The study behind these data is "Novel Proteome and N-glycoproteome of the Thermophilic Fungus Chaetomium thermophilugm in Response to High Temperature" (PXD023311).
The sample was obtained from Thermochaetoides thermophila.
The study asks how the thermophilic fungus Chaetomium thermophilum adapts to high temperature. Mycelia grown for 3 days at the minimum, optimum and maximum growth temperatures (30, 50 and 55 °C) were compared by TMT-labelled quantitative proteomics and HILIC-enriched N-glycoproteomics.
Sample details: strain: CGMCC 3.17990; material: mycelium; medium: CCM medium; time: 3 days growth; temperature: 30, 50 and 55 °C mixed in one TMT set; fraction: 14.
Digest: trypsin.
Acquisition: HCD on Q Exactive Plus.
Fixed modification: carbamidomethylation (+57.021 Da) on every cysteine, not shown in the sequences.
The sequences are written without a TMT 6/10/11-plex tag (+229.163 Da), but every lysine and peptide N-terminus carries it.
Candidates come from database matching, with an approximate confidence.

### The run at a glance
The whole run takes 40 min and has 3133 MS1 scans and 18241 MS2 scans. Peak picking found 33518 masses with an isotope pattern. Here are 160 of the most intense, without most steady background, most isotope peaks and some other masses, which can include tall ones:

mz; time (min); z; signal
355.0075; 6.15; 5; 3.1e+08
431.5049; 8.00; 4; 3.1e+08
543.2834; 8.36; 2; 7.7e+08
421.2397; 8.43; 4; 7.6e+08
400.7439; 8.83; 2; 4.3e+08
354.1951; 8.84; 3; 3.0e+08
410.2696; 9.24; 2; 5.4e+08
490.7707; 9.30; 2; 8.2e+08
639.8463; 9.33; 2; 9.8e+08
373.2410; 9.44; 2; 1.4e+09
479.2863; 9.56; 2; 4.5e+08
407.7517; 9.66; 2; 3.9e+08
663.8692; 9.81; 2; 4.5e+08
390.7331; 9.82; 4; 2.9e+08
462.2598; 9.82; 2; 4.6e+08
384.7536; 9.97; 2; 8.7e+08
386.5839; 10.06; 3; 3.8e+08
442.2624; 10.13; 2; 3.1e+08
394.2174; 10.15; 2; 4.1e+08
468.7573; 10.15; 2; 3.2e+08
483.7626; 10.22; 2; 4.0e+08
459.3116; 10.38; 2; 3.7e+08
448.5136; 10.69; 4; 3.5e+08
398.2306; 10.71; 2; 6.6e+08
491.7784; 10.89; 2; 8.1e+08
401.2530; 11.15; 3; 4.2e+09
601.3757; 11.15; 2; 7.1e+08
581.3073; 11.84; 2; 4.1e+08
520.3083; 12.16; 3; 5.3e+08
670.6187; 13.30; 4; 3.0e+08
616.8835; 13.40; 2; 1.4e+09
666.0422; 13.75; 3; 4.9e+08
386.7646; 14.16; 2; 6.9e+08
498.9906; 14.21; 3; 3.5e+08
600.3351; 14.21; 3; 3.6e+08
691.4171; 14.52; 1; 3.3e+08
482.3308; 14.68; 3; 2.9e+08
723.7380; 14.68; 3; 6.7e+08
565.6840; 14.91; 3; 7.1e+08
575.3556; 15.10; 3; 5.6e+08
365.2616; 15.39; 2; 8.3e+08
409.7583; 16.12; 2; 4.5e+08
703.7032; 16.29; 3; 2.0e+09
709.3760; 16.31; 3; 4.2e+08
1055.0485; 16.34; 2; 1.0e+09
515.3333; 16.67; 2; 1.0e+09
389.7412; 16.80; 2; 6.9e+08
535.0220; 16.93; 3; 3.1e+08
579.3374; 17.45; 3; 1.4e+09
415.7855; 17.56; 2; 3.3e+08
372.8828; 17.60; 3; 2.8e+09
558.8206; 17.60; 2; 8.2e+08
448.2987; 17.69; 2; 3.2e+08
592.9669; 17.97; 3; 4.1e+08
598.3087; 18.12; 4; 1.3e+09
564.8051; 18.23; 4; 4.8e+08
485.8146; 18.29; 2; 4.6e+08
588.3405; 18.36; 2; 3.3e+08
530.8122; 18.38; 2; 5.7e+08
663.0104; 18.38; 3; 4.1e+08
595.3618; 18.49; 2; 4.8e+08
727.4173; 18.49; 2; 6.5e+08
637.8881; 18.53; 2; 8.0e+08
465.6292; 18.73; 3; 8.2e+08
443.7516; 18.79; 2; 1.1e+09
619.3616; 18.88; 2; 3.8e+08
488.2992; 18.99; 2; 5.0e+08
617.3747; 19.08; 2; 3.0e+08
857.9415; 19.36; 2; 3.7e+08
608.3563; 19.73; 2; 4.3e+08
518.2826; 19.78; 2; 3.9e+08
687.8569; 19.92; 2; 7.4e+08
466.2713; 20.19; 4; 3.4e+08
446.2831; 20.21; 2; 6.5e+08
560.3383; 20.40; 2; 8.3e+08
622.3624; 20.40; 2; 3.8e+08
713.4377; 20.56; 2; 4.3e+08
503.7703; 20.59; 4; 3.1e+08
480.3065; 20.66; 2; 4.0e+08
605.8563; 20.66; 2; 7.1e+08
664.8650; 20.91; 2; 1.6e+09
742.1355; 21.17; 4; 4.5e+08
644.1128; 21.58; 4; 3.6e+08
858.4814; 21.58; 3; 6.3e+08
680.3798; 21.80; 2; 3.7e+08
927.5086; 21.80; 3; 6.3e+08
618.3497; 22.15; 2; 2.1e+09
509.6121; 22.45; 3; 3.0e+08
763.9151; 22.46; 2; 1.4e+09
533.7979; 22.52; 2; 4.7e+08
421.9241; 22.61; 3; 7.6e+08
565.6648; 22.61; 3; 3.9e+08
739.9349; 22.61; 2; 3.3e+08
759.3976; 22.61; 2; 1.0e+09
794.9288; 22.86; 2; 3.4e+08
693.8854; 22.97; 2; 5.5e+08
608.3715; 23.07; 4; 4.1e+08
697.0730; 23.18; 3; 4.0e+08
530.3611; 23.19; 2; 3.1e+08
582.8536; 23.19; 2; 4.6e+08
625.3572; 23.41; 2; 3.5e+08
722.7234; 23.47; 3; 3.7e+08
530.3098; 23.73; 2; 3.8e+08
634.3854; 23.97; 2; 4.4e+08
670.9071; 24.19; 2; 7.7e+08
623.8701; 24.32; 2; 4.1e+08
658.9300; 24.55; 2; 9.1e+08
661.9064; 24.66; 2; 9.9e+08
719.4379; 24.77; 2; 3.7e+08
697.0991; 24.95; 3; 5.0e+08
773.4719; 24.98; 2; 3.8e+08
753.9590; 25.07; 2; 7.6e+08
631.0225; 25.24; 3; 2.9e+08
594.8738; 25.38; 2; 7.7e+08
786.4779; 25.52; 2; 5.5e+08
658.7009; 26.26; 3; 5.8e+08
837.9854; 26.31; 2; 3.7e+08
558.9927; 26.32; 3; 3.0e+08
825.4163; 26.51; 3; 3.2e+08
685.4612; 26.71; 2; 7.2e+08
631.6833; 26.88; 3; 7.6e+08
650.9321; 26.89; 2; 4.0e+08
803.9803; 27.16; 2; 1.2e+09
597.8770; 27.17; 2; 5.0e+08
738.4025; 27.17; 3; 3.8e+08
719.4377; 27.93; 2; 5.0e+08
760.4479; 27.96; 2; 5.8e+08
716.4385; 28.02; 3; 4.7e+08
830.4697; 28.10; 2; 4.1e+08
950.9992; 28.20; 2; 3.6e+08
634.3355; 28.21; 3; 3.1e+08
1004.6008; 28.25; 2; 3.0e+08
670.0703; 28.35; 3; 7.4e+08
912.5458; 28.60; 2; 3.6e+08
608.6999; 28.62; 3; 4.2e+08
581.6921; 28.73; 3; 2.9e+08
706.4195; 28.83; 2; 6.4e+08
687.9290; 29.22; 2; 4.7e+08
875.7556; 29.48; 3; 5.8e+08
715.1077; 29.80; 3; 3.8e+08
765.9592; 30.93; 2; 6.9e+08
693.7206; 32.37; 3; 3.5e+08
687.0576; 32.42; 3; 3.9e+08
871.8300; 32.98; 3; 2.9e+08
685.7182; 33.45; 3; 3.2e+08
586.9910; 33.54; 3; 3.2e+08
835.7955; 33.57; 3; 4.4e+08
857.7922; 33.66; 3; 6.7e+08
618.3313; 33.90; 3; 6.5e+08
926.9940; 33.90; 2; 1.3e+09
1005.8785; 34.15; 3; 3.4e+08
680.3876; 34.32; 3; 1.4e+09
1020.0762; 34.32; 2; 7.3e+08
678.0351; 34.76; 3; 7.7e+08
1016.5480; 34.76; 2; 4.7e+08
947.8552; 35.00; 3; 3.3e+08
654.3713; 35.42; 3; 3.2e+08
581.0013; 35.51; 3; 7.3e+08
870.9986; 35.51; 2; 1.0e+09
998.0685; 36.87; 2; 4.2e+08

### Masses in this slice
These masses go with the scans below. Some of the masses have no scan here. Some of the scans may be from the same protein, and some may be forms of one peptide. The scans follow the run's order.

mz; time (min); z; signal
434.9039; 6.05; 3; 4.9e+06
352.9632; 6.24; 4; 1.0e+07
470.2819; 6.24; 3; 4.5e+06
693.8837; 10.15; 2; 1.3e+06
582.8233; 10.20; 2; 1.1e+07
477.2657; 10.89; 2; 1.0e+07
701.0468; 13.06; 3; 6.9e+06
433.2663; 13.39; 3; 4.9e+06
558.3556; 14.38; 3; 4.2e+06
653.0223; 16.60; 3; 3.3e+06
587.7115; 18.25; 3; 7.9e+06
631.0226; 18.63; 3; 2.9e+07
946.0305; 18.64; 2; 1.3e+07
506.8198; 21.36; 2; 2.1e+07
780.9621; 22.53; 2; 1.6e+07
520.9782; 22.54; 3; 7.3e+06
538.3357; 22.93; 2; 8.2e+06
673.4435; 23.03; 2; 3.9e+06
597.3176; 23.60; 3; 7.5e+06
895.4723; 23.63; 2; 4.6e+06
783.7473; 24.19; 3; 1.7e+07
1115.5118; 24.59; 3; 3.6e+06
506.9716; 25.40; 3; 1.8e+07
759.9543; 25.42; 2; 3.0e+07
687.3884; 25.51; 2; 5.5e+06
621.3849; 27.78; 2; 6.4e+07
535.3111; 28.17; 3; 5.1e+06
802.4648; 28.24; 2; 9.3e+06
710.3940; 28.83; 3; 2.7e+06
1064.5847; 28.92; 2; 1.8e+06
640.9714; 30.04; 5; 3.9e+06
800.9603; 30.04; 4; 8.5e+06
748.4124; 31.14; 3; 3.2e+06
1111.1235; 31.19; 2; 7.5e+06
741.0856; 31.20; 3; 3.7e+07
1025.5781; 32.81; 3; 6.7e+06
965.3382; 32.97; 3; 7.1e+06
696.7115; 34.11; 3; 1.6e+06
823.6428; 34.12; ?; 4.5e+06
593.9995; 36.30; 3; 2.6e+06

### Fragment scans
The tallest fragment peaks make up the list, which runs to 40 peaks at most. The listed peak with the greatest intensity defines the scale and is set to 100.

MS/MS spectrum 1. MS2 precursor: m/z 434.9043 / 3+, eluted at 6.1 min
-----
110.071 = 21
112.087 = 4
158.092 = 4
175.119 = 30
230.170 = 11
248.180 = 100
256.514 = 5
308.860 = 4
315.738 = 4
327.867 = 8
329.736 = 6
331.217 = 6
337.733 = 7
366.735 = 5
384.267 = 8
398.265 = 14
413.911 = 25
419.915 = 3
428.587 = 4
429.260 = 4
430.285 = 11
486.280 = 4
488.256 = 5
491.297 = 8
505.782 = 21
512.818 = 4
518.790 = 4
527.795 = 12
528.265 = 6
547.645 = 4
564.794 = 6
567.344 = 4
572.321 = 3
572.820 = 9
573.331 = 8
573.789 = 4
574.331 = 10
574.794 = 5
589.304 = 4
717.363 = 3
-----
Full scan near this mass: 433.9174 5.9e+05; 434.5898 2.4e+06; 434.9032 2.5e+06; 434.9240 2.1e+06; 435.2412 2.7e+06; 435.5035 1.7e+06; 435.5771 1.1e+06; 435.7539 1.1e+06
Interpreted peaks: no assignments
Putative IDs: no peptide assigned

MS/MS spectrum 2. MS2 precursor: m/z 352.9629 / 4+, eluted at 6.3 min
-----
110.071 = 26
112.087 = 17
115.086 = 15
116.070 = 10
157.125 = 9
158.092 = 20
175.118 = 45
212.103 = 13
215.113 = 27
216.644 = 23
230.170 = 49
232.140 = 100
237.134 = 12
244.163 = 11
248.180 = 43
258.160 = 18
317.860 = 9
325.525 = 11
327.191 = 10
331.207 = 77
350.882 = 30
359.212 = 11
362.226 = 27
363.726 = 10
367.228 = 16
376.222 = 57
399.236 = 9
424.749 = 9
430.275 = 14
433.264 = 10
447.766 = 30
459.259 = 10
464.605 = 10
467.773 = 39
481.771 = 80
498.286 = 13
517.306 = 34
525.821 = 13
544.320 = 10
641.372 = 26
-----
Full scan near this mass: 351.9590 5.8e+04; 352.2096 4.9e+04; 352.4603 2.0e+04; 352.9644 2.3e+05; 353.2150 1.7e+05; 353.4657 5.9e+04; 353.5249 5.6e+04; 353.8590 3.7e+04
Interpreted peaks:
mz,ion
232.140,y2
481.771,b6-NH3++
331.207,y3
376.222,b4-NH3++
230.170,intact tag
175.118,y1
517.306,y9-NH3++
350.882,y9+++
447.766,y8++
215.113,y2-NH3
641.372,y6
158.092,y1-NH3
258.160,b2++
112.087,immonium R-NH3
430.275,y4
212.103,PN internal
525.821,y9++
498.286,b2-NH3
359.212,b1
433.264,b5++
327.191,b6+++
544.320,y5
424.749,b5-NH3++
399.236,y7++
Putative IDs:
#1 ERPRPNVVGR | secure, 99%

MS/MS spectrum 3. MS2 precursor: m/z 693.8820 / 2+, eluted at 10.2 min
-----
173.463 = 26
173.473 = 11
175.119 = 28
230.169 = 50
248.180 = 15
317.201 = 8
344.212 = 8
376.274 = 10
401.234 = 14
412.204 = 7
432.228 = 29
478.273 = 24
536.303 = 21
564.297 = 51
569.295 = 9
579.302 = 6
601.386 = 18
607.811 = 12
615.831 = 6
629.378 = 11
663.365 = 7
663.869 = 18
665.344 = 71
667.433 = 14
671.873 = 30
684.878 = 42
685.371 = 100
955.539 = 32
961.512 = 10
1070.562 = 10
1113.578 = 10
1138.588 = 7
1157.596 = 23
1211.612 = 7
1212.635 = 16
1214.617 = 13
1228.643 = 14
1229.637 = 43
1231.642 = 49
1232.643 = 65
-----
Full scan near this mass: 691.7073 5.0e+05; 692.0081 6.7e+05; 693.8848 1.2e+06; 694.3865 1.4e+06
Interpreted peaks: no assignments
Putative IDs: none found

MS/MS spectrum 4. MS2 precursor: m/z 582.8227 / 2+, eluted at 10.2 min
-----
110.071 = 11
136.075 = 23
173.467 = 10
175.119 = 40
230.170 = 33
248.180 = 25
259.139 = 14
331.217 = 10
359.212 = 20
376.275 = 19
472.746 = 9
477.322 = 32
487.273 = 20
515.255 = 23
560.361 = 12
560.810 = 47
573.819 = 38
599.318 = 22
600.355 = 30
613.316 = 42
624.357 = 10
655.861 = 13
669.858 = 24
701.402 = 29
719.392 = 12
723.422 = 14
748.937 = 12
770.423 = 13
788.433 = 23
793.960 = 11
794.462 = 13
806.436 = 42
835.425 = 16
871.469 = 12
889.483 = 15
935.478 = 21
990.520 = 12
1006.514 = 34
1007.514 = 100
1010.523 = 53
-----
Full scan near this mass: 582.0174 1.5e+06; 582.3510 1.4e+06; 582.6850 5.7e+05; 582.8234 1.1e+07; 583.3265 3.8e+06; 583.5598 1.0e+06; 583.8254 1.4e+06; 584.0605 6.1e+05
Interpreted peaks:
mz,ion
806.436,y8
175.119,y1
573.819,p-H2O++
230.170,intact tag
600.355,b4
701.402,b5
788.433,b6
359.212,b1
487.273,b3
889.483,b7
259.139,y2-NH3
770.423,b6-H2O
871.469,b7-H2O
990.520,b8
331.217,a1
Putative IDs:
#1 EGALTSTTR | secure, 99%

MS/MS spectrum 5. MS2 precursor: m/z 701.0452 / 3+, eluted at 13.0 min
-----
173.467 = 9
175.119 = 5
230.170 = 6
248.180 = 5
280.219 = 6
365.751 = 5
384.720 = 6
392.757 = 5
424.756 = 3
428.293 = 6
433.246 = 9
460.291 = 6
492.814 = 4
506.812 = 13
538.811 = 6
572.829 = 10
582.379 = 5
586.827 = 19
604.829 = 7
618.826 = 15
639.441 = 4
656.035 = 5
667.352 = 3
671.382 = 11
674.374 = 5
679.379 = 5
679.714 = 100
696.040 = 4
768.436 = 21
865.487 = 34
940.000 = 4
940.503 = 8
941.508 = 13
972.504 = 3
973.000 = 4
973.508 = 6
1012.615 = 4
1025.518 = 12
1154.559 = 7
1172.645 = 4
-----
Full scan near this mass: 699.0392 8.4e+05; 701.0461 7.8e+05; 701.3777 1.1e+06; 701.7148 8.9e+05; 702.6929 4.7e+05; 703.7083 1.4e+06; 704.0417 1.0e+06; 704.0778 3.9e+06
Interpreted peaks:
mz,ion
679.714,p-CH4SO+++
865.487,y8
768.436,y7
618.826,b6++
1025.518,y9
671.382,y6
433.246,y8++
1154.559,y10
538.811,b5++
230.170,intact tag
384.720,y7++
175.119,y1
1012.615,b5-CH4SO
1172.645,b6-CH4SO
667.352,b7++
424.756,b3++
Putative IDs:
#1 KM(+15.99)NVECPPPLTNAR | secure, 99%

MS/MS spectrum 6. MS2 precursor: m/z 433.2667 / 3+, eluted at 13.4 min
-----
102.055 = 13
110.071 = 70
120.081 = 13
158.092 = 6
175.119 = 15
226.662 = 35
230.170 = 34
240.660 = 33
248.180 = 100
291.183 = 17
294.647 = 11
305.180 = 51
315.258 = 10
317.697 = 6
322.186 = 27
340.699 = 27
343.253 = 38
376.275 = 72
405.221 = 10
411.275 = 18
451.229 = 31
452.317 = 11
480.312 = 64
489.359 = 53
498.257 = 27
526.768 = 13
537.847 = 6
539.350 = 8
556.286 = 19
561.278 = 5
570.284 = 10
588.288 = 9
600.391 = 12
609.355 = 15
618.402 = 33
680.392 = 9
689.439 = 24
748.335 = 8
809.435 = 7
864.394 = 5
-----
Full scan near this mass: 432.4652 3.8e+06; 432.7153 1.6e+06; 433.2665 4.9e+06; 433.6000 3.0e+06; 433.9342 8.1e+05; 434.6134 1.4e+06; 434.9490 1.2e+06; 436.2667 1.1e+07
Interpreted peaks:
mz,ion
376.275,y1
110.071,immonium H
480.312,b2
489.359,y2
305.180,b3++
343.253,b1
230.170,intact tag
618.402,y3
240.660,b2++
340.699,b4++
689.439,y4
609.355,b3
102.055,immonium E
600.391,y3-H2O
452.317,a2
315.258,a1
405.221,b5++
680.392,b4
809.435,b5
Putative IDs:
#1 LHEAELK | secure, 99%

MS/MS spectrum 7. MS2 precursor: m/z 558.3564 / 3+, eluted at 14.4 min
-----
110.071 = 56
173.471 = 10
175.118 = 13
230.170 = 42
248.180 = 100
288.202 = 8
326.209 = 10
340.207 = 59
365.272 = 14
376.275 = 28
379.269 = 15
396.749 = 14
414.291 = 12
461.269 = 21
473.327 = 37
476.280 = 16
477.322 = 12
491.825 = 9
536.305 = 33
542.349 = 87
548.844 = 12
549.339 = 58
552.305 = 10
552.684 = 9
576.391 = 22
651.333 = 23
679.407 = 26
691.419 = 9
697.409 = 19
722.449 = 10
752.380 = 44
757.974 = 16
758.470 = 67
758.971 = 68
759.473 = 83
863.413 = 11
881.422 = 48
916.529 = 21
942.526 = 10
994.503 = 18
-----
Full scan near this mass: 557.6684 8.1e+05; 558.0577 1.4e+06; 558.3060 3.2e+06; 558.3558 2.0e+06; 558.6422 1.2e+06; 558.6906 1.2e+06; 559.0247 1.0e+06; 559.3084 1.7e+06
Interpreted peaks:
mz,ion
549.339,b6++
230.170,intact tag
376.275,y1
576.391,y3
916.529,y6
379.269,b3++
477.322,y2
491.825,b5++
691.419,y4
552.684,p-NH3+++
Putative IDs:
#1 GKLPQDVTK | secure, 99%
Looks chimeric with: ALQHLETDCK (3+), giving b2 414.291, y2 536.305, b3 542.349, y3 651.333, b4 679.407, y4 752.380, y5 881.422, y6 994.503

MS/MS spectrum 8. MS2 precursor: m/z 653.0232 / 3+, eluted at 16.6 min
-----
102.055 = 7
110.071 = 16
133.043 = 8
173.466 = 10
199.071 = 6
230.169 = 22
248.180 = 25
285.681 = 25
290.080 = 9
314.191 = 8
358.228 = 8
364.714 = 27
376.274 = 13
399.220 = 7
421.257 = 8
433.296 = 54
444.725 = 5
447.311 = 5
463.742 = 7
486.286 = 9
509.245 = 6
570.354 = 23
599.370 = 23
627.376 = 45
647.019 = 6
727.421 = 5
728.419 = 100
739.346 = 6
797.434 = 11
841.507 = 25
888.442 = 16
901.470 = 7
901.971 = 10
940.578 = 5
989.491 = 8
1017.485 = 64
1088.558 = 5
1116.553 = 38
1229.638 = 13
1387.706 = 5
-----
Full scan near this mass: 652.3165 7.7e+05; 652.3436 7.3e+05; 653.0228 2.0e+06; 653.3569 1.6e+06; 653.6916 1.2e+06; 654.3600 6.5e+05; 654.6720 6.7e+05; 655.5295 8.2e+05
Interpreted peaks:
mz,ion
728.419,b5
1017.485,b7
433.296,y2
627.376,y4
1116.553,b8
364.714,y5++
841.507,y6
285.681,y3++
599.370,b4
570.354,y3
230.169,intact tag
888.442,b6
110.071,immonium H
1229.638,b9
376.274,y1
486.286,b3
290.080,EC internal
133.043,immonium C(cam)
421.257,y6++
314.191,y4++
358.228,b1
989.491,a7
102.055,immonium E
647.019,p-H2O+++
1088.558,a8
940.578,y7
1387.706,b11
Putative IDs:
#1 QAGLECEVITGHGK | secure, 99%

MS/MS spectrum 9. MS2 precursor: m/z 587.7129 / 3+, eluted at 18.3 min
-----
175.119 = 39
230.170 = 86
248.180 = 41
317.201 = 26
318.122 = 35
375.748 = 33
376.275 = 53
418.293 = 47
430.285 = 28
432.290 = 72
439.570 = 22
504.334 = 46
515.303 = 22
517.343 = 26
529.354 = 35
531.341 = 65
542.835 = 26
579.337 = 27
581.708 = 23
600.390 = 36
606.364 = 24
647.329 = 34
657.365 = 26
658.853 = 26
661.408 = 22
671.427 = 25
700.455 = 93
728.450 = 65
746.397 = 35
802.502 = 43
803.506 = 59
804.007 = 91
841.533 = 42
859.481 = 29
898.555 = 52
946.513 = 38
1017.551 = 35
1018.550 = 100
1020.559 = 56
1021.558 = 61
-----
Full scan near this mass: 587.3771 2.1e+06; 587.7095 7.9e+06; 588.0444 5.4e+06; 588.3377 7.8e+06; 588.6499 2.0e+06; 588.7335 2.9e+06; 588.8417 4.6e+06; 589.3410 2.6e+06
Interpreted peaks:
mz,ion
700.455,y4
230.170,intact tag
432.290,b3++
531.341,b5++
376.275,y1
898.555,y6
504.334,y2
375.748,b2++
581.708,p-H2O+++
Putative IDs:
#1 YKIPTPVQK | secure, 99%
Looks chimeric with: SLVAAGLCR (2+), giving y1 175.119, b2 430.285, b3 529.354, b4 600.390, y6 647.329, b5 671.427, b6 728.450, y7 746.397, b7 841.533, y8 859.481

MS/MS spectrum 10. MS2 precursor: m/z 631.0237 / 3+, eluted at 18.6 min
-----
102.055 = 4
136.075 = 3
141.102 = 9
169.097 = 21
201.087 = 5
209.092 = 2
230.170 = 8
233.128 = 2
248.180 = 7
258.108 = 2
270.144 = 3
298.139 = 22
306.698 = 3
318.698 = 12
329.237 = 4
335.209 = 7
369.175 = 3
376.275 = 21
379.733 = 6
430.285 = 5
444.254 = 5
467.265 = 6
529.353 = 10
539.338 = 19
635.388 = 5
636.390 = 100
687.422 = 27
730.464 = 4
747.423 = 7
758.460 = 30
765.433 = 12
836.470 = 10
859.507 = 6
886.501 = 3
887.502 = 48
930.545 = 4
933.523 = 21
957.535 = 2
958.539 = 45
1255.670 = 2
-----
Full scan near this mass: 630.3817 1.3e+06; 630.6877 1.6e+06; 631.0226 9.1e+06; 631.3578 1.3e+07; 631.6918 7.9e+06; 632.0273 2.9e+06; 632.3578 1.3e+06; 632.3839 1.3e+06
Interpreted peaks:
mz,ion
636.390,y3
887.502,b7
958.539,b8
758.460,b6
687.422,b5
298.139,EAP internal
376.275,y1
169.097,AP internal
933.523,y6
539.338,y2
318.698,y3++
765.433,y4
836.470,y5
529.353,b3
141.102,AP-CO internal
230.170,intact tag
747.423,y4-H2O
859.507,a7
467.265,y6++
430.285,b2
201.087,AE internal
329.237,b1
102.055,immonium E
930.545,a8
730.464,a6
136.075,immonium Y
369.175,AEAP internal
1255.670,b11
258.108,GAE internal
Putative IDs:
#1 VTVTGAEAPAEPYK | secure, 99%

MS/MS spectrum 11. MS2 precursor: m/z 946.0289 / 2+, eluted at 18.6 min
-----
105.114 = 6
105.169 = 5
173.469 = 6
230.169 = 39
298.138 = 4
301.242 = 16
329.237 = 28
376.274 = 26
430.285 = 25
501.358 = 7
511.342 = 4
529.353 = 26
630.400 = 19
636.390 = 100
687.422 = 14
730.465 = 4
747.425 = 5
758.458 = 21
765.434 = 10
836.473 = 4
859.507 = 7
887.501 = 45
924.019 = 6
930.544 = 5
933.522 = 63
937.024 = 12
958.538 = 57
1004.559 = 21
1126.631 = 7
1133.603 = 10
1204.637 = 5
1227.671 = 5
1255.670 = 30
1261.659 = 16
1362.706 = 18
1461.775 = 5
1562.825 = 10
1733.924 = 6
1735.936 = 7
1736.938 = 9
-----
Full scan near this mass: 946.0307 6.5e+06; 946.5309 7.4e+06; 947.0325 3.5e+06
The same neutral mass as scan 10, at another charge and at about the same time. Recurring here: that scan's b7, b8, b11, y1, y3, y4, y5 and y6.
Interpreted peaks:
mz,ion
636.390,y3
933.522,y6
958.538,b8
887.501,b7
230.169,intact tag
1255.670,b11
329.237,b1
529.353,b3
376.274,y1
430.285,b2
758.458,b6
1004.559,y7
630.400,b4
1362.706,y11
301.242,a1
1261.659,y10
687.422,b5
937.024,p-H2O++
765.434,y4
1562.825,y13
1133.603,y8
859.507,a7
1126.631,b10
501.358,a3
1204.637,y9
1461.775,y12
1227.671,a11
930.544,a8
747.425,y4-H2O
511.342,b3-H2O
730.465,a6
836.473,y5
298.138,EAP internal
Putative IDs:
#1 VTVTGAEAPAEPYK | secure, 99%

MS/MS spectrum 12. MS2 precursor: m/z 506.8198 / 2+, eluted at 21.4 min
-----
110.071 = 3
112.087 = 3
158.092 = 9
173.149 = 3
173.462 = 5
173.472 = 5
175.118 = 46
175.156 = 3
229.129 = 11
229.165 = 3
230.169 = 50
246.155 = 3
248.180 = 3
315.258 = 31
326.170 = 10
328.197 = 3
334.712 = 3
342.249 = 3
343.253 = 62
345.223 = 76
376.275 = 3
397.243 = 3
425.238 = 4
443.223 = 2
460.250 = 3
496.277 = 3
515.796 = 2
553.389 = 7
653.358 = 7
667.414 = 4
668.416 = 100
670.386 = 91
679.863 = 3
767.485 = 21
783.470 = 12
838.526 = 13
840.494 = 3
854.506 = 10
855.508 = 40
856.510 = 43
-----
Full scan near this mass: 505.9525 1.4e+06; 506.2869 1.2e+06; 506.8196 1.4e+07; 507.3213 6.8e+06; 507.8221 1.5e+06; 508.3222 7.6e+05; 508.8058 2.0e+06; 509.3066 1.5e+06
Interpreted peaks:
mz,ion
668.416,b4
670.386,y6
345.223,y3
343.253,b1
230.169,intact tag
175.118,y1
315.258,a1
767.485,b5
838.526,b6
229.129,y2-NH3
326.170,PID internal
158.092,y1-NH3
553.389,b3
653.358,y6-NH3
425.238,PIDV internal
460.250,y4
328.197,y3-NH3
112.087,immonium R-NH3
246.155,y2
496.277,PIDVA internal
443.223,y4-NH3
Putative IDs:
#1 LPIDVAR | probable, 90%
#2 LPLDVAR | outside chance, 10%

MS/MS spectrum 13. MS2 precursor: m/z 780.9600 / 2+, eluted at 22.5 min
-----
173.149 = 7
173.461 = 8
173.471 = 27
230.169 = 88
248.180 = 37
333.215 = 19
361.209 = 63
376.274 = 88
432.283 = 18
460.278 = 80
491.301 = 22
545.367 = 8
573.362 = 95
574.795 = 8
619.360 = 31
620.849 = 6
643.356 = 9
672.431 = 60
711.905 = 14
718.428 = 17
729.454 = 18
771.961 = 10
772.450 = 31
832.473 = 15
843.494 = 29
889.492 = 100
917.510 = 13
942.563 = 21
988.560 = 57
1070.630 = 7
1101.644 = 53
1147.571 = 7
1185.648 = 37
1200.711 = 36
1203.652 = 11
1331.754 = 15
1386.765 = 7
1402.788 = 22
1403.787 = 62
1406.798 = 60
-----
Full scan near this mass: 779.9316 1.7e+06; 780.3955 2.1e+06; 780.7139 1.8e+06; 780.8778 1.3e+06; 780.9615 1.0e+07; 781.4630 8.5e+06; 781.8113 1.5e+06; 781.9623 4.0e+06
Interpreted peaks:
mz,ion
889.492,y6
573.362,b3
376.274,y1
230.169,intact tag
460.278,b2
361.209,b1
672.431,b4
988.560,y7
1101.644,y8
1185.648,b9
1200.711,y9
619.360,y3
772.450,p-NH3++
843.494,b6
491.301,y2
942.563,b7
333.215,a1
729.454,b5
432.283,a2
718.428,y4
832.473,y5
771.961,p-H2O++
545.367,a3
1070.630,b8
Putative IDs:
#1 MVLVGNVQDK | secure, 99%

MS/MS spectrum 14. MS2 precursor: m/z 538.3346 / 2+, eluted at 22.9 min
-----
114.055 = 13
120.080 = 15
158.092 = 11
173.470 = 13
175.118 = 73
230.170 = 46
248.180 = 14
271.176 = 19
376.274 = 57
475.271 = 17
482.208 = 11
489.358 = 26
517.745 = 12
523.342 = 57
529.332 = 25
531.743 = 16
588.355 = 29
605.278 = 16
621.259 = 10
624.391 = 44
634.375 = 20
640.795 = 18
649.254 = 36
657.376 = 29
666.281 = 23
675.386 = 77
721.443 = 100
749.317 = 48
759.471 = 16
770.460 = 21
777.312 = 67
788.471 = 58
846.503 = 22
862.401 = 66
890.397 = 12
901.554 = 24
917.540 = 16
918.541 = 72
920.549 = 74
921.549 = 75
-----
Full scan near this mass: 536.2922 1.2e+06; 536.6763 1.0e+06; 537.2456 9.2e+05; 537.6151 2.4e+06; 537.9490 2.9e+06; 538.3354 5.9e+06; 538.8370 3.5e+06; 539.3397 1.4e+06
Interpreted peaks:
mz,ion
675.386,b5
175.118,y1
788.471,b6
230.170,intact tag
657.376,b5-H2O
588.355,b4
529.332,p-H2O++
901.554,b7
770.460,b6-H2O
271.176,y2-NH3
475.271,b3
759.471,y7
158.092,y1-NH3
Putative IDs:
#1 SSALSLLR | secure, 99%

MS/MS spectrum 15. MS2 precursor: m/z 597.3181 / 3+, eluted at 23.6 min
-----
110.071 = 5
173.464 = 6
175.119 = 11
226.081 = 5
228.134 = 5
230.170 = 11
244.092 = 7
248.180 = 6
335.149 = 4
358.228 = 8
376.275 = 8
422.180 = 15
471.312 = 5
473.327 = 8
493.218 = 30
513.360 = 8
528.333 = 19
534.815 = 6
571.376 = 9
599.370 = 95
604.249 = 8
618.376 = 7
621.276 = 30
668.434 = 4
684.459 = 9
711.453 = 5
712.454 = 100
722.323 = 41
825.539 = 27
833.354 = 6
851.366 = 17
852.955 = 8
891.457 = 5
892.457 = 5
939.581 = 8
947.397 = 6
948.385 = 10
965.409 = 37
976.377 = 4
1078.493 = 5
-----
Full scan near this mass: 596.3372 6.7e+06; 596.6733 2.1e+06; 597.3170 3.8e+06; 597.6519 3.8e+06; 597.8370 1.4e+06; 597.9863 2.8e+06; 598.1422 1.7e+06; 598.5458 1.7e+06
Interpreted peaks:
mz,ion
712.454,b5
599.370,b4
722.323,y6
965.409,y8
493.218,y4
621.276,y5
825.539,b6
528.333,b3
851.366,y7
422.180,y3
175.119,y1
230.170,intact tag
948.385,y8-NH3
684.459,a5
571.376,a4
604.249,y5-NH3
358.228,b1
939.581,b7
244.092,NE internal
833.354,y7-H2O
947.397,y8-H2O
471.312,b2
1078.493,y9
228.134,LN internal
226.081,NE-H2O internal
335.149,y2
Putative IDs:
#1 QLGALLNETQASCR | secure, 99%

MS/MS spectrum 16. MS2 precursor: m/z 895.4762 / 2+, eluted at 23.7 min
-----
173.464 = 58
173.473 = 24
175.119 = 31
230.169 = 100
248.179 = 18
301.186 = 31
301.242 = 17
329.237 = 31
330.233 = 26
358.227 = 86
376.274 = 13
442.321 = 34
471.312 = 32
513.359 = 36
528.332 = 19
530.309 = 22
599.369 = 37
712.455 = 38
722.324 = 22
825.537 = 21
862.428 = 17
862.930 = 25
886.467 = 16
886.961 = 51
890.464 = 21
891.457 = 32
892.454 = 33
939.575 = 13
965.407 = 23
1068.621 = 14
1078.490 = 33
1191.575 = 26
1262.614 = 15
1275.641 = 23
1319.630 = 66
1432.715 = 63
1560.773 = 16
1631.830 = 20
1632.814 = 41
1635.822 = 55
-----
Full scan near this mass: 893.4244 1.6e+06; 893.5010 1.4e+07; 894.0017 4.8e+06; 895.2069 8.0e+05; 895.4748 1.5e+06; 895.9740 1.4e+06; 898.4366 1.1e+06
Same neutral mass as scan 15, in a different charge state and at about the same time. The peaks in common include scan 15's b4, b5, b6, b7, y1, y6, y8 and y9.
Interpreted peaks:
mz,ion
230.169,intact tag
358.227,b1
1319.630,y12
1432.715,y13
886.961,p-NH3++
712.455,b5
599.369,b4
1078.490,y9
471.312,b2
175.119,y1
330.233,a1
1191.575,y10
965.407,y8
722.324,y6
825.537,b6
528.332,b3
886.467,p-H2O++
1262.614,y11
1068.621,b8
939.575,b7
Putative IDs:
#1 QLGALLNETQASCR | secure, 99%

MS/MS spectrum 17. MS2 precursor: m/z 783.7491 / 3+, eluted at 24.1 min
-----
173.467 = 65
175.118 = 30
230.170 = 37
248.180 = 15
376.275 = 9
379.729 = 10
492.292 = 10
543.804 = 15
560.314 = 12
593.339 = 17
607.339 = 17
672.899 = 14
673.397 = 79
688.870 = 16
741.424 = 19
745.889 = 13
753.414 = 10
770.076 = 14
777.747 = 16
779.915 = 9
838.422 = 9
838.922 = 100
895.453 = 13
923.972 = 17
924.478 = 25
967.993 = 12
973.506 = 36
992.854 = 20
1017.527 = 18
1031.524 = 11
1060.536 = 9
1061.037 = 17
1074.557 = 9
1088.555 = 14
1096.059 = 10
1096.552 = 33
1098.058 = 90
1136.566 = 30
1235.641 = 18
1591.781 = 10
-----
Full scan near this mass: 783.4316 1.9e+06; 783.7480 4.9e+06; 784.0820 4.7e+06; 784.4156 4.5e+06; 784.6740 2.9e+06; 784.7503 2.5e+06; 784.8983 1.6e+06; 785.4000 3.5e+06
Interpreted peaks:
mz,ion
838.922,b13++
673.397,y6
230.170,intact tag
973.506,y10
175.118,y1
1136.566,y11
924.478,b15++ M+1
741.424,b4-NH3
1235.641,y12
923.972,b15++
607.339,b8++
777.747,p-H2O+++
688.870,b9++
895.453,b14++
745.889,b11++
560.314,y5
1031.524,b17++
1591.781,y15
379.729,b4++
Putative IDs:
#1 SWVRPCVVYGGADIGSQLR | secure, 99%

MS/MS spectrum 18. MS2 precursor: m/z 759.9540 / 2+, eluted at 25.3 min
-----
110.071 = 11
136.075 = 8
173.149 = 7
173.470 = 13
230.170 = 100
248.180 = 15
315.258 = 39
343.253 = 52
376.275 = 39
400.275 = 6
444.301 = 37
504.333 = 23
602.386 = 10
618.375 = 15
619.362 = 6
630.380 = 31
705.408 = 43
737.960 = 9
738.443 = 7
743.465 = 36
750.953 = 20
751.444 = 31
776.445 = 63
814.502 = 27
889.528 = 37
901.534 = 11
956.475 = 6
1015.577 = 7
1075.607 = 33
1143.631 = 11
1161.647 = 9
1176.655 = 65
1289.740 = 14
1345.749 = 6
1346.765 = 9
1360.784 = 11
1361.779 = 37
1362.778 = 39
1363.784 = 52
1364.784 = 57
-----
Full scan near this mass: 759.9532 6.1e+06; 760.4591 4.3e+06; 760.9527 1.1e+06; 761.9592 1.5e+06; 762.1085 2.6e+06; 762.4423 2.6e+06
Interpreted peaks:
mz,ion
230.170,intact tag
1176.655,y8
776.445,y5
343.253,b1
705.408,y4
376.275,y1
315.258,a1
889.528,y6
444.301,b2
743.465,b4
1075.607,y7
630.380,b3
751.444,p-NH3++
814.502,b5
504.333,y2
750.953,p-H2O++
618.375,y3
1143.631,b8
901.534,b6
602.386,a3
1015.577,b7
Putative IDs:
#1 ITWLASNQK | secure, 99%

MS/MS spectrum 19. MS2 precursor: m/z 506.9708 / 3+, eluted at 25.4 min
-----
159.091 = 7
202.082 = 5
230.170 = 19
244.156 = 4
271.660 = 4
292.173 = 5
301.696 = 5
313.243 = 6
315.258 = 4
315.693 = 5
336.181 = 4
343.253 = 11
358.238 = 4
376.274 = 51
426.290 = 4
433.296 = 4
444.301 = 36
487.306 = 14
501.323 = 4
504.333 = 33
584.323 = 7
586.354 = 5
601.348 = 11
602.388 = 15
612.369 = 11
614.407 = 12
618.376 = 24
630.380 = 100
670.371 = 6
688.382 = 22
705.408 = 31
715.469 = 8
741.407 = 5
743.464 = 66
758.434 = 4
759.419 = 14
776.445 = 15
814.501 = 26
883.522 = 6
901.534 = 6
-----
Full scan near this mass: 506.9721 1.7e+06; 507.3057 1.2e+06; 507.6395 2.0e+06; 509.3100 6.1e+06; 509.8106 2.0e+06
The same neutral mass as scan 18, in a different charge state and at about the same time. The peaks in common include scan 18's b4, b5, b6, y1, y2, y3, y4 and y5.
Interpreted peaks:
mz,ion
630.380,b3
743.464,b4
376.274,y1
444.301,b2
504.333,y2
705.408,y4
814.501,b5
618.376,y3
688.382,y4-NH3
230.170,intact tag
602.388,a3
776.445,y5
759.419,y5-NH3
487.306,y2-NH3
612.369,b3-H2O
343.253,b1
601.348,y3-NH3
715.469,a4
159.091,immonium W
901.534,b6
883.522,b6-H2O
202.082,SN internal
315.258,a1
244.156,y2-NH3++
426.290,b2-H2O
758.434,y5-H2O
Putative IDs:
#1 ITWLASNQK | secure, 99%

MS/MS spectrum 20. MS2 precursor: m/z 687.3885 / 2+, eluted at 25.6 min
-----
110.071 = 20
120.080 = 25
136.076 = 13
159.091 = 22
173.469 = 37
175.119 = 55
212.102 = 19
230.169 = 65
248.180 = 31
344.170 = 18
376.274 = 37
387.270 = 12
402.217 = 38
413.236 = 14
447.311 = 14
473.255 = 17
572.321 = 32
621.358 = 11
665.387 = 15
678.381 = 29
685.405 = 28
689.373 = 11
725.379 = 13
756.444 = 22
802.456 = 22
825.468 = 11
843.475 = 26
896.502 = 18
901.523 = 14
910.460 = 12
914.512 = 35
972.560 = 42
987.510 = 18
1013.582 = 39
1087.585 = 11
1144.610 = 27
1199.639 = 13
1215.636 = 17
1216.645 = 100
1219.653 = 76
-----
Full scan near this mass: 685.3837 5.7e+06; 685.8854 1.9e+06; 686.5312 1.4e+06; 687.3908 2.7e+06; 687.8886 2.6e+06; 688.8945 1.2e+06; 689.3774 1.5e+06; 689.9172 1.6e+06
Interpreted peaks:
mz,ion
230.169,intact tag
175.119,y1
972.560,y9
1013.582,b9
402.217,b2
914.512,b8
572.321,b4
678.381,p-H2O++
685.405,b5
843.475,b7
159.091,immonium W
802.456,y7
756.444,b6
896.502,b8-H2O
344.170,y2-NH3
473.255,b3
901.523,y8
1087.585,y10
825.468,b7-H2O
689.373,y6
Putative IDs:
#1 GDAVLASAVWR | secure, 99%

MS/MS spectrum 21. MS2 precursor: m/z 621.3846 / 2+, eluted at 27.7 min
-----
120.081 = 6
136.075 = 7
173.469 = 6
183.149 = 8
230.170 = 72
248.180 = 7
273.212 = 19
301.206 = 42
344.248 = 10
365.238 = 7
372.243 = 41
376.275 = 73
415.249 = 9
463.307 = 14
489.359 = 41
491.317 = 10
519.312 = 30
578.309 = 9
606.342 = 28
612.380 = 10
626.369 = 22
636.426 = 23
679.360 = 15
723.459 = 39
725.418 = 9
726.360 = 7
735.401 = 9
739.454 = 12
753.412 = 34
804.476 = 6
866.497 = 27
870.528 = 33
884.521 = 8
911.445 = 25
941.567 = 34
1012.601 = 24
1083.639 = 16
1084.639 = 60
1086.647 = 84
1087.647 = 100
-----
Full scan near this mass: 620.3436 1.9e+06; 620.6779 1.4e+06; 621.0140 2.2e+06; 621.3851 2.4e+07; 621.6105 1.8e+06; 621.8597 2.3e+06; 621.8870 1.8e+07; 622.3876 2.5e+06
Interpreted peaks:
mz,ion
376.275,y1
230.170,intact tag
301.206,b1
489.359,y2
372.243,b2
723.459,y4
753.412,b5
941.567,y6
870.528,y5
519.312,b3
606.342,b4
866.497,b6
636.426,y3
273.212,a1
491.317,a3
344.248,a2
612.380,p-H2O++
725.418,a5
735.401,b5-H2O
120.081,immonium F
Putative IDs:
#1 AAFSFIK | secure, 99%

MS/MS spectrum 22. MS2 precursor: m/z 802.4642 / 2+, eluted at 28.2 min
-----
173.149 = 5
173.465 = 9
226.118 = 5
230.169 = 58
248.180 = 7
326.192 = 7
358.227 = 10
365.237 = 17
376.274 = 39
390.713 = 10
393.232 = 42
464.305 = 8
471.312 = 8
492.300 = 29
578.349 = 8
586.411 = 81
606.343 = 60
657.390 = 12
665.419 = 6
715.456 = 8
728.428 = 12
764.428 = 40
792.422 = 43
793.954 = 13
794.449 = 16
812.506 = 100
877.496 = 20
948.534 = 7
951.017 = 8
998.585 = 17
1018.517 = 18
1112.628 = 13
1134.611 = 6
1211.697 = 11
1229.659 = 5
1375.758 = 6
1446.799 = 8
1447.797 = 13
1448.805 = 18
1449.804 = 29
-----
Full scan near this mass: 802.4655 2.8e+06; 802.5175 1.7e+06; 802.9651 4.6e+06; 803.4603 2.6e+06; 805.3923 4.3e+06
Interpreted peaks:
mz,ion
812.506,y5
586.411,y3
606.343,b3
230.169,intact tag
792.422,b4
393.232,b1
764.428,a4
376.274,y1
492.300,b2
1018.517,b6
365.237,a1
998.585,y6
794.449,p-NH3++ M+1
1112.628,y7
793.954,p-NH3++
1211.697,y8
358.227,y4++
464.305,a2
578.349,a3
715.456,y4
Putative IDs:
#1 YVNWPEPLK | secure, 99%

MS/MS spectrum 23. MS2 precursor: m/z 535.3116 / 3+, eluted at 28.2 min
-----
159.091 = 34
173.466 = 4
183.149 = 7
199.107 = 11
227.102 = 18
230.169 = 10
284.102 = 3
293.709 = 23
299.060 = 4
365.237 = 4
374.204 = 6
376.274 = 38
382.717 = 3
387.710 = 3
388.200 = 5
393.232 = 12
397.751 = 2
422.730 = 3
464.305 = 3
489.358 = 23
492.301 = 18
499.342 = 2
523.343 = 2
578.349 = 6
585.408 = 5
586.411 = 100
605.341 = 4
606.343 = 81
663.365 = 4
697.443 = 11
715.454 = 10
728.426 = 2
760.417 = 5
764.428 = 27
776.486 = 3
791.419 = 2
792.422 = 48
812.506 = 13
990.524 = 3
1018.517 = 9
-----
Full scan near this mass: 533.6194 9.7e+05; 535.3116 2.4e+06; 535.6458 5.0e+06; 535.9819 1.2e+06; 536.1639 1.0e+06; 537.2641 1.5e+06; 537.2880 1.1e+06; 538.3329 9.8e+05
The same neutral mass as scan 22, in a different charge state and at about the same time. Recurring here: scan 22's b2, b3, b4, b6, y1, y3, y4 and y5.
Interpreted peaks:
mz,ion
586.411,y3
606.343,b3
792.422,b4
376.274,y1
159.091,immonium W
764.428,a4
489.358,y2
293.709,y3++
492.301,b2
227.102,PE internal
812.506,y5
393.232,b1
697.443,y4-H2O
199.107,PE-CO internal
230.169,intact tag
715.454,y4
1018.517,b6
578.349,a3
365.237,a1
464.305,a2
990.524,a6
397.751,y5-H2O++
Putative IDs:
#1 YVNWPEPLK | secure, 99%

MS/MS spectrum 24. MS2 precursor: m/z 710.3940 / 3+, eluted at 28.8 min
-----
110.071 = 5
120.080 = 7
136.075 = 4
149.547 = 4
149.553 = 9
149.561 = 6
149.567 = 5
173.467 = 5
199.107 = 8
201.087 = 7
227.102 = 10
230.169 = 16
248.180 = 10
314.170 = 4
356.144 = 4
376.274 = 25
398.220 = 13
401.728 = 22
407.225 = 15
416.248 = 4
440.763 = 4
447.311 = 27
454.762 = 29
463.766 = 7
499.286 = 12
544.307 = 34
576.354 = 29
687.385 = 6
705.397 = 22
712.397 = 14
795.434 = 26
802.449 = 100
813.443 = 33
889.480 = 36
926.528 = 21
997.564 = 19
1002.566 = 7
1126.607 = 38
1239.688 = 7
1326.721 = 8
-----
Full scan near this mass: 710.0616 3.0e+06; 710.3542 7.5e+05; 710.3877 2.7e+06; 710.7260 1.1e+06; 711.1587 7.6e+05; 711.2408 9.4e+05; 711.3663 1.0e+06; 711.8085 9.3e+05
Interpreted peaks:
mz,ion
802.449,y5
1126.607,b8
889.480,y6
544.307,b2
813.443,b5
576.354,y3
447.311,y2
795.434,b5-H2O
376.274,y1
705.397,y4
401.728,y5++
926.528,b6
997.564,b7
230.169,intact tag
712.397,b4
227.102,PE internal
199.107,PE-CO internal
1326.721,b10
1239.688,b9
1002.566,y7
201.087,AE internal
687.385,y4-H2O
314.170,LAE internal
416.248,b1
356.144,PEE internal
Putative IDs:
#1 WQPATLAELSPEEAK isolated at M+1 | secure, 99%

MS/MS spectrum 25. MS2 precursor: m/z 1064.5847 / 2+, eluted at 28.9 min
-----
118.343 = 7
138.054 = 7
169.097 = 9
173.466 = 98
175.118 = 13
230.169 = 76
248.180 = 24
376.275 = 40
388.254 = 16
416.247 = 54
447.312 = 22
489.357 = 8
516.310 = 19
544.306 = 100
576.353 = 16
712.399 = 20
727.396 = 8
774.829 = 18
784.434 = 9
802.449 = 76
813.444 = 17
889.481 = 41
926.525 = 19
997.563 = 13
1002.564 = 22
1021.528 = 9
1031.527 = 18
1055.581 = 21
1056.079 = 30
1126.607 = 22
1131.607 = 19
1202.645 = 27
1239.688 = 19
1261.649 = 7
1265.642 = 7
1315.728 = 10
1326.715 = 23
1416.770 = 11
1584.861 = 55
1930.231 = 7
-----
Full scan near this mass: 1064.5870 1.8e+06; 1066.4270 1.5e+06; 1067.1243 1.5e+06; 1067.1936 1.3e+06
Interpreted peaks:
mz,ion
544.306,b2
230.169,intact tag
802.449,y5
1584.861,y13
416.247,b1
889.481,y6
376.275,y1
1056.079,p-NH3++
1202.645,y9
1326.715,b10
1126.607,b8
447.312,y2
1002.564,y7
1055.581,p-H2O++
712.399,b4
926.525,b6
1239.688,b9
1131.607,y8
516.310,a2
813.444,b5
576.353,y3
388.254,a1
997.563,b7
1416.770,y11
1315.728,y10
169.097,PA internal
784.434,y5-H2O
Putative IDs:
#1 WQPATLAELSPEEAK | secure, 99%

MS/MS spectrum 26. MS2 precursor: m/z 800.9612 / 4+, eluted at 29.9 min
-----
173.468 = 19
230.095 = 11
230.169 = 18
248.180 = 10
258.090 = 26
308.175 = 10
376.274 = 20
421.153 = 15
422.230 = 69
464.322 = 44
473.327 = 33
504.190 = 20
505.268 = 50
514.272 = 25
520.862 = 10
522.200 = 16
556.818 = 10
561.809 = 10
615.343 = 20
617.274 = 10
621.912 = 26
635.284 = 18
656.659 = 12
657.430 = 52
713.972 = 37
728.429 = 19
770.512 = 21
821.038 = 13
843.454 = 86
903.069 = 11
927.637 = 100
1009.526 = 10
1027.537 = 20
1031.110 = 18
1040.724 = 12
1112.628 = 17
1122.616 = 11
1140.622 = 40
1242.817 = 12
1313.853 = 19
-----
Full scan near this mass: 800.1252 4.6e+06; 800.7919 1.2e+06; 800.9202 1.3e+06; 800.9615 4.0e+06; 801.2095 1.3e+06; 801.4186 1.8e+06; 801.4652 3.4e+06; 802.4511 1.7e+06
Interpreted peaks:
mz,ion
927.637,y4
843.454,b5
422.230,b5++
657.430,y8++
505.268,b7-H2O++
464.322,y4++
1140.622,b8
713.972,y9++
473.327,y2
258.090,PC internal
621.912,y7++
514.272,b7++
770.512,y10++
376.274,y1
1027.537,b7
615.343,b3
1313.853,y8
728.429,b4
1031.110,y14++
635.284,PCYTL internal
230.169,intact tag
1112.628,a8
522.200,PCYT internal
421.153,PCY internal
821.038,y11++
1040.724,y5
1242.817,y7
1122.616,b8-H2O
230.095,PC-CO internal
1009.526,b7-H2O
561.809,b8-H2O++
308.175,b3++
520.862,y5++
Putative IDs:
#1 FTHLDPSIPCYTLIATTIPKPK | secure, 99%

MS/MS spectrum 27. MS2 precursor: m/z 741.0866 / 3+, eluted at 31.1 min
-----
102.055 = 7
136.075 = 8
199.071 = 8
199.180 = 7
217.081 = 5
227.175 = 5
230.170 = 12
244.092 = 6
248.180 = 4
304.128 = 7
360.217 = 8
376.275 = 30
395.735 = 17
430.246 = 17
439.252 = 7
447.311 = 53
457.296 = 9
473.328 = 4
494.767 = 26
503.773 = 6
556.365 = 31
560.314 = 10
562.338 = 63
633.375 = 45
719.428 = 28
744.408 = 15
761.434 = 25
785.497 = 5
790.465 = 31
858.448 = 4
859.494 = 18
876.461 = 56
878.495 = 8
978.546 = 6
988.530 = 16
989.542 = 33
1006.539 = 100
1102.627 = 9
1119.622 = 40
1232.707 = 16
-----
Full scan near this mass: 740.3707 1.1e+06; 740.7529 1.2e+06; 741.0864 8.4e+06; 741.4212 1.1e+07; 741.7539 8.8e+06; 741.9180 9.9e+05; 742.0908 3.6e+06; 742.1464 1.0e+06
Interpreted peaks:
mz,ion
1006.539,b7
562.338,y3
876.461,y6
447.311,y2
633.375,y4
1119.622,b8
989.542,y7
790.465,b5
556.365,b3
376.275,y1
719.428,b4
761.434,y5
859.494,b6-H2O
1232.707,b9
988.530,b7-H2O
744.408,y5-NH3
230.170,intact tag
1102.627,y8
457.296,b2
136.075,immonium Y
199.071,SE-H2O internal
199.180,IL-CO internal
102.055,immonium E
244.092,DQ internal
978.546,a7
227.175,IL internal
217.081,SE internal
858.448,y6-H2O
Putative IDs:
#1 QVVYASEILIDQADAK | secure, 99%

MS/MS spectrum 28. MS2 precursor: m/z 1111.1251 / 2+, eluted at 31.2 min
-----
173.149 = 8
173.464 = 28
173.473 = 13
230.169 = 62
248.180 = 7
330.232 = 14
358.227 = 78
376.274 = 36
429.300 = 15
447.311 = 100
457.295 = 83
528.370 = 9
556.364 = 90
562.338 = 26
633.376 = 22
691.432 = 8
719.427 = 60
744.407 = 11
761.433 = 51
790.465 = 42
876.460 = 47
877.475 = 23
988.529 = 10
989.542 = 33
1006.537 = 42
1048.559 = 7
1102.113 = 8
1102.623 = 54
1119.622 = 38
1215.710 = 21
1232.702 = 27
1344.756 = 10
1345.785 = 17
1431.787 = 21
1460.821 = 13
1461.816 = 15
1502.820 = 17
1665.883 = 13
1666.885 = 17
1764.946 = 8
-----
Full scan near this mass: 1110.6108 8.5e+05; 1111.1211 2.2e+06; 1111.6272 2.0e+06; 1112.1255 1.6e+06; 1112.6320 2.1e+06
Same neutral mass as scan 27, in a different charge state and at about the same time. Recurring here: scan 27's y1, y2, y3, y4, y5, y6, y7 and y8.
Interpreted peaks:
mz,ion
447.311,y2
556.364,b3
457.295,b2
358.227,b1
230.169,intact tag
719.427,b4
1102.623,y8
761.433,y5
876.460,y6
1006.537,b7
790.465,b5
1119.622,b8
376.274,y1
989.542,y7
1232.702,b9
562.338,y3
633.376,y4
1215.710,y9
1431.787,y11
1345.785,b10
1502.820,y12
1666.885,y13 M+1
429.300,a2
1461.816,b11 M+1
330.232,a1
1460.821,b11
1665.883,y13
744.407,y5-NH3
988.529,b7-H2O
1344.756,y10
528.370,a3
691.432,a4
1102.113,p-H2O++
1764.946,y14
Putative IDs:
#1 QVVYASEILIDQADAK | secure, 99%

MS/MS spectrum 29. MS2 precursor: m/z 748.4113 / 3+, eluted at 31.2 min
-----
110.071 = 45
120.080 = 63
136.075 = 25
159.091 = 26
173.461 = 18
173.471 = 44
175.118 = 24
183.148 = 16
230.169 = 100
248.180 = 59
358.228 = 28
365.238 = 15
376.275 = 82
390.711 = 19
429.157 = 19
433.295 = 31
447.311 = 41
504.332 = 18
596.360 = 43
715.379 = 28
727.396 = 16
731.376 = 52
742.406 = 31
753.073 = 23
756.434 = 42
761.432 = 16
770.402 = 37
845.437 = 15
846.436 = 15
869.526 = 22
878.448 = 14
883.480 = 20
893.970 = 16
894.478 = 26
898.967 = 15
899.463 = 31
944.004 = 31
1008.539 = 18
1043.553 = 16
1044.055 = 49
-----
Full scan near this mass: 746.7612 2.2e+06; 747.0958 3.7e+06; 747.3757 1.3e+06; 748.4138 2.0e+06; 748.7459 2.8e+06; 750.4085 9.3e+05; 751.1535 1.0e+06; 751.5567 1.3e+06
Interpreted peaks:
mz,ion
230.169,intact tag
376.275,y1
447.311,y2
742.406,p-H2O+++
358.228,b1
894.478,y14++ M+1
136.075,immonium Y
761.432,y5
893.970,y14++
Putative IDs:
#1 QVVYASEILIDQADAK with a sodium ion in place of a proton (+21.982 Da) (unlocalised) | uncertain, 40%

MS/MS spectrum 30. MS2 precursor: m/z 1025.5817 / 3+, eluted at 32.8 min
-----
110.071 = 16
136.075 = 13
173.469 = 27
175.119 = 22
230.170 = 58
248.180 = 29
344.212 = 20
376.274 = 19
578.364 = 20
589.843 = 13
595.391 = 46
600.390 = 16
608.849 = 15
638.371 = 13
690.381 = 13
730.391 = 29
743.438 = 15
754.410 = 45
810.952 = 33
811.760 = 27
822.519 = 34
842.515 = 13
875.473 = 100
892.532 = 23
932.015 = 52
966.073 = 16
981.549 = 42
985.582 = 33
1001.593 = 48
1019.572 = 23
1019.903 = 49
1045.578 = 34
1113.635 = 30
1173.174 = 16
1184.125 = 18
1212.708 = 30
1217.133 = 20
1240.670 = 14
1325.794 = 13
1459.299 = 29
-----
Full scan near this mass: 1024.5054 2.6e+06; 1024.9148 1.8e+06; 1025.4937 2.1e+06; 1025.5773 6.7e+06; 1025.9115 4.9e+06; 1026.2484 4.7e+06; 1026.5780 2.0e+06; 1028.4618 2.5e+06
Interpreted peaks:
mz,ion
875.473,b11++
230.170,intact tag
932.015,b12++
1019.903,p-NH3+++
595.391,y5
754.410,b9++
981.549,b13++
822.519,y8
1045.578,b14++
810.952,b10++
985.582,y9
1113.635,y10
1212.708,y11
730.391,b5
1019.572,p-H2O+++
175.119,y1
578.364,y5-NH3
344.212,b1
1184.125,b17++
1173.174,y18++
608.849,b7++
1240.670,b18++
690.381,b8++
1325.794,y12
136.075,immonium Y
Putative IDs:
#1 NLASDEKYQLEIVQYGGLPPLLR | secure, 99%

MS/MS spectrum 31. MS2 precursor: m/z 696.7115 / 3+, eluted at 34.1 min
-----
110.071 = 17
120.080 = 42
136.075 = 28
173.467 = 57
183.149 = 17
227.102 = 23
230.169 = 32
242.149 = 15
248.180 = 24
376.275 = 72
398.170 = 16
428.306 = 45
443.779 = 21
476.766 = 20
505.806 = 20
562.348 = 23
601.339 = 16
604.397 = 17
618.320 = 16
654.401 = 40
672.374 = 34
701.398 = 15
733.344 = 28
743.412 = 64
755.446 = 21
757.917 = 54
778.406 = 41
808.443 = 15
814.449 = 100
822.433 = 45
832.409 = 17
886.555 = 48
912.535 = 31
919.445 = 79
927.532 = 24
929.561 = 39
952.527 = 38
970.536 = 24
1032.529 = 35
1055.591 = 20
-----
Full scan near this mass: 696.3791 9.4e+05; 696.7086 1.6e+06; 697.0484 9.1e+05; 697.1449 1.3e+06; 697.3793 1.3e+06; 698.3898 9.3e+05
Interpreted peaks:
mz,ion
814.449,b6
919.445,y8
743.412,b5
1032.529,y9
672.374,b4
230.169,intact tag
733.344,y6
927.532,b7
1055.591,b8
832.409,y7
618.320,y5
601.339,b3
Putative IDs:
#1 EEIAAALQISVDELNSR isolated at M+1 | secure, 99%

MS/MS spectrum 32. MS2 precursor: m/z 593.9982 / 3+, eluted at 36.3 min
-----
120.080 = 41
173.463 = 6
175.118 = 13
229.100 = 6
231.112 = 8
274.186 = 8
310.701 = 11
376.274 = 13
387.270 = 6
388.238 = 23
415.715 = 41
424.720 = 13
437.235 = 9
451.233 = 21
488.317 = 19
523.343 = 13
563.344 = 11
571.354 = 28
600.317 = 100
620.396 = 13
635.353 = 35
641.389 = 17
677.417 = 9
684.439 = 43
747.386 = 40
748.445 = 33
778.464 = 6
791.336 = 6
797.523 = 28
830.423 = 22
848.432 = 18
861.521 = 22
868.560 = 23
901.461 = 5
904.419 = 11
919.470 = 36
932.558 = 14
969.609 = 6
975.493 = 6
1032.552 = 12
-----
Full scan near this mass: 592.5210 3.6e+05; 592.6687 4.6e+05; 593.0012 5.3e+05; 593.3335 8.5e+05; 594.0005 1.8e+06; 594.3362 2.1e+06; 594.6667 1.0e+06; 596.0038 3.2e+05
Interpreted peaks:
mz,ion
600.317,b4
684.439,y6-CH4SO
120.080,immonium F
747.386,b5
919.470,b7
635.353,y5
797.523,y7-CH4SO
571.354,y5-CH4SO
388.238,b2
868.560,y8-CH4SO
830.423,b6-H2O
861.521,y7
488.317,y4
848.432,b6
932.558,y8
175.118,y1
1032.552,b8
274.186,y2
969.609,y9-CH4SO
387.270,y3
901.461,b7-H2O
Putative IDs:
#1 SAPDFTALIM(+15.99)TLVR | secure, 99%

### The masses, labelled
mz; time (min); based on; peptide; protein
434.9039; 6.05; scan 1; unknown; -
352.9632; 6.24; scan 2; ERPRPNVVGR; ribose-phosphate diphosphokinase (G0S6S9)
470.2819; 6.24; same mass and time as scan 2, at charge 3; ERPRPNVVGR; ribose-phosphate diphosphokinase (G0S6S9)
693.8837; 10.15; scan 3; unknown; -
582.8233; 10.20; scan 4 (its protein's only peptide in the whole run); EGALTSTTR; Alpha-1,3-glucosyltransferase (G0S5M1) (rests on one peptide)
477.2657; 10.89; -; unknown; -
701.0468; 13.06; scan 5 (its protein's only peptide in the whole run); KM(+15.99)NVECPPPLTNAR; Probable lysine--tRNA ligase, cytoplasmic (G0S934) (rests on one peptide)
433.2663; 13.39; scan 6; LHEAELK; Putative oxysterol-binding protein (G0S1U9)
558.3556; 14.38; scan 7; GKLPQDVTK; Putative oxysterol-binding protein (G0S1U9)
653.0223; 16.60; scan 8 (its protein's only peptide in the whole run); QAGLECEVITGHGK; Transglutaminase-like domain-containing protein (G0S3Q2) (rests on one peptide)
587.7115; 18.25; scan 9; YKIPTPVQK; ATP-dependent RNA helicase DED1 (G0SG53)
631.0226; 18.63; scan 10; VTVTGAEAPAEPYK; glutamate--tRNA ligase (G0S5P0)
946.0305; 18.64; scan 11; VTVTGAEAPAEPYK; glutamate--tRNA ligase (G0S5P0)
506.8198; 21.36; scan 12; LPIDVAR; Putative oxysterol-binding protein (G0S1U9)
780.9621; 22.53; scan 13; MVLVGNVQDK; ribose-phosphate diphosphokinase (G0S6S9)
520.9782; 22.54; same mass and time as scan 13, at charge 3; MVLVGNVQDK; ribose-phosphate diphosphokinase (G0S6S9)
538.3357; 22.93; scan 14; SSALSLLR; Putative oxysterol-binding protein (G0S1U9)
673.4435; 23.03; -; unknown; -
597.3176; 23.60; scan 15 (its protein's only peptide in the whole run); QLGALLNETQASCR; Galactokinase (G0S4K4) (rests on one peptide)
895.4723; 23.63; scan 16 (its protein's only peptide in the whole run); QLGALLNETQASCR; Galactokinase (G0S4K4) (rests on one peptide)
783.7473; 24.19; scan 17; SWVRPCVVYGGADIGSQLR; ATP-dependent RNA helicase DED1 (G0SG53)
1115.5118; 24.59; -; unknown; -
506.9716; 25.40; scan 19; ITWLASNQK; glutamate--tRNA ligase (G0S5P0)
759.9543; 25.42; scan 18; ITWLASNQK; glutamate--tRNA ligase (G0S5P0)
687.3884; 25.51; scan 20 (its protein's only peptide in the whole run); GDAVLASAVWR; Ubiquinol-cytochrome c chaperone domain-containing protein (G0S5Q7) (rests on one peptide)
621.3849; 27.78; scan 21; AAFSFIK; glutamate--tRNA ligase (G0S5P0)
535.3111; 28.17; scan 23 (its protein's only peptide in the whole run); YVNWPEPLK; Beta-mannosidase B (G0SHY9) (rests on one peptide)
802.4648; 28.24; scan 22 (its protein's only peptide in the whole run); YVNWPEPLK; Beta-mannosidase B (G0SHY9) (rests on one peptide)
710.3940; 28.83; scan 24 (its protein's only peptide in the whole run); WQPATLAELSPEEAK isolated at M+1; 3-hydroxyisobutyryl-CoA hydrolase (G0SFA5) (rests on one peptide)
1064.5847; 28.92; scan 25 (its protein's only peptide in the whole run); WQPATLAELSPEEAK; 3-hydroxyisobutyryl-CoA hydrolase (G0SFA5) (rests on one peptide)
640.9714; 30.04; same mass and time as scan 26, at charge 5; FTHLDPSIPCYTLIATTIPKPK; Uncharacterized protein (G0S2K7)
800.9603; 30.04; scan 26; FTHLDPSIPCYTLIATTIPKPK; Uncharacterized protein (G0S2K7)
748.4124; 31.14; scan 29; QVVYASEILIDQADAK + a sodium ion in place of a proton (+21.982 Da) (site open) (only a guess); glutamate--tRNA ligase (G0S5P0), if the peptide is right
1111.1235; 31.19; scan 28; QVVYASEILIDQADAK; glutamate--tRNA ligase (G0S5P0)
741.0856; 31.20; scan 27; QVVYASEILIDQADAK; glutamate--tRNA ligase (G0S5P0)
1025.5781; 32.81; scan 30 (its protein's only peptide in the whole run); NLASDEKYQLEIVQYGGLPPLLR; Vacuolar protein 8 (G0S7V6) (rests on one peptide)
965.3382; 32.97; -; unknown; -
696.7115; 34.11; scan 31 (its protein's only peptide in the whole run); EEIAAALQISVDELNSR isolated at M+1; Galactokinase (G0S4K4) (rests on one peptide)
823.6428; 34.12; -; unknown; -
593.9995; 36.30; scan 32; SAPDFTALIM(+15.99)TLVR; Uncharacterized protein (G0S2K7)

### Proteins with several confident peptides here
- Scans 2 and 13: 2 peptides of ribose-phosphate diphosphokinase (CTHT_0035470, G0S6S9, Chaetomium thermophilum). These scans cover residues 220-239 of its 343 residues.
- Scans 6, 7, 12 and 14: 4 peptides of Putative oxysterol-binding protein (CTHT_0014900, G0S1U9, Chaetomium thermophilum). These scans cover residues 16-23, 226-232, 330-338 and 698-704 of its 1244 residues.
- Scans 9 and 17: 2 peptides of ATP-dependent RNA helicase DED1 (CTHT_0065070, G0SG53, Chaetomium thermophilum). These scans cover residues 199-207 and 290-308 of its 658 residues.
- Scans 10, 11, 18, 19, 21, 27 and 28: 4 peptides of glutamate--tRNA ligase (CTHT_0024950, G0S5P0, Chaetomium thermophilum). These scans cover residues 58-64, 443-456, 472-487 and 534-542 of its 637 residues. Scan 29 may belong here too.
- Scans 15, 16 and 31: 2 peptides of Galactokinase (CTHT_0031320, G0S4K4, Chaetomium thermophilum). These scans cover residues 348-364 and 419-432 of its 519 residues.
- Scans 26 and 32: 2 peptides of Uncharacterized protein (CTHT_0017570, G0S2K7, Chaetomium thermophilum). These scans cover residues 97-118 and 141-154 of its 214 residues.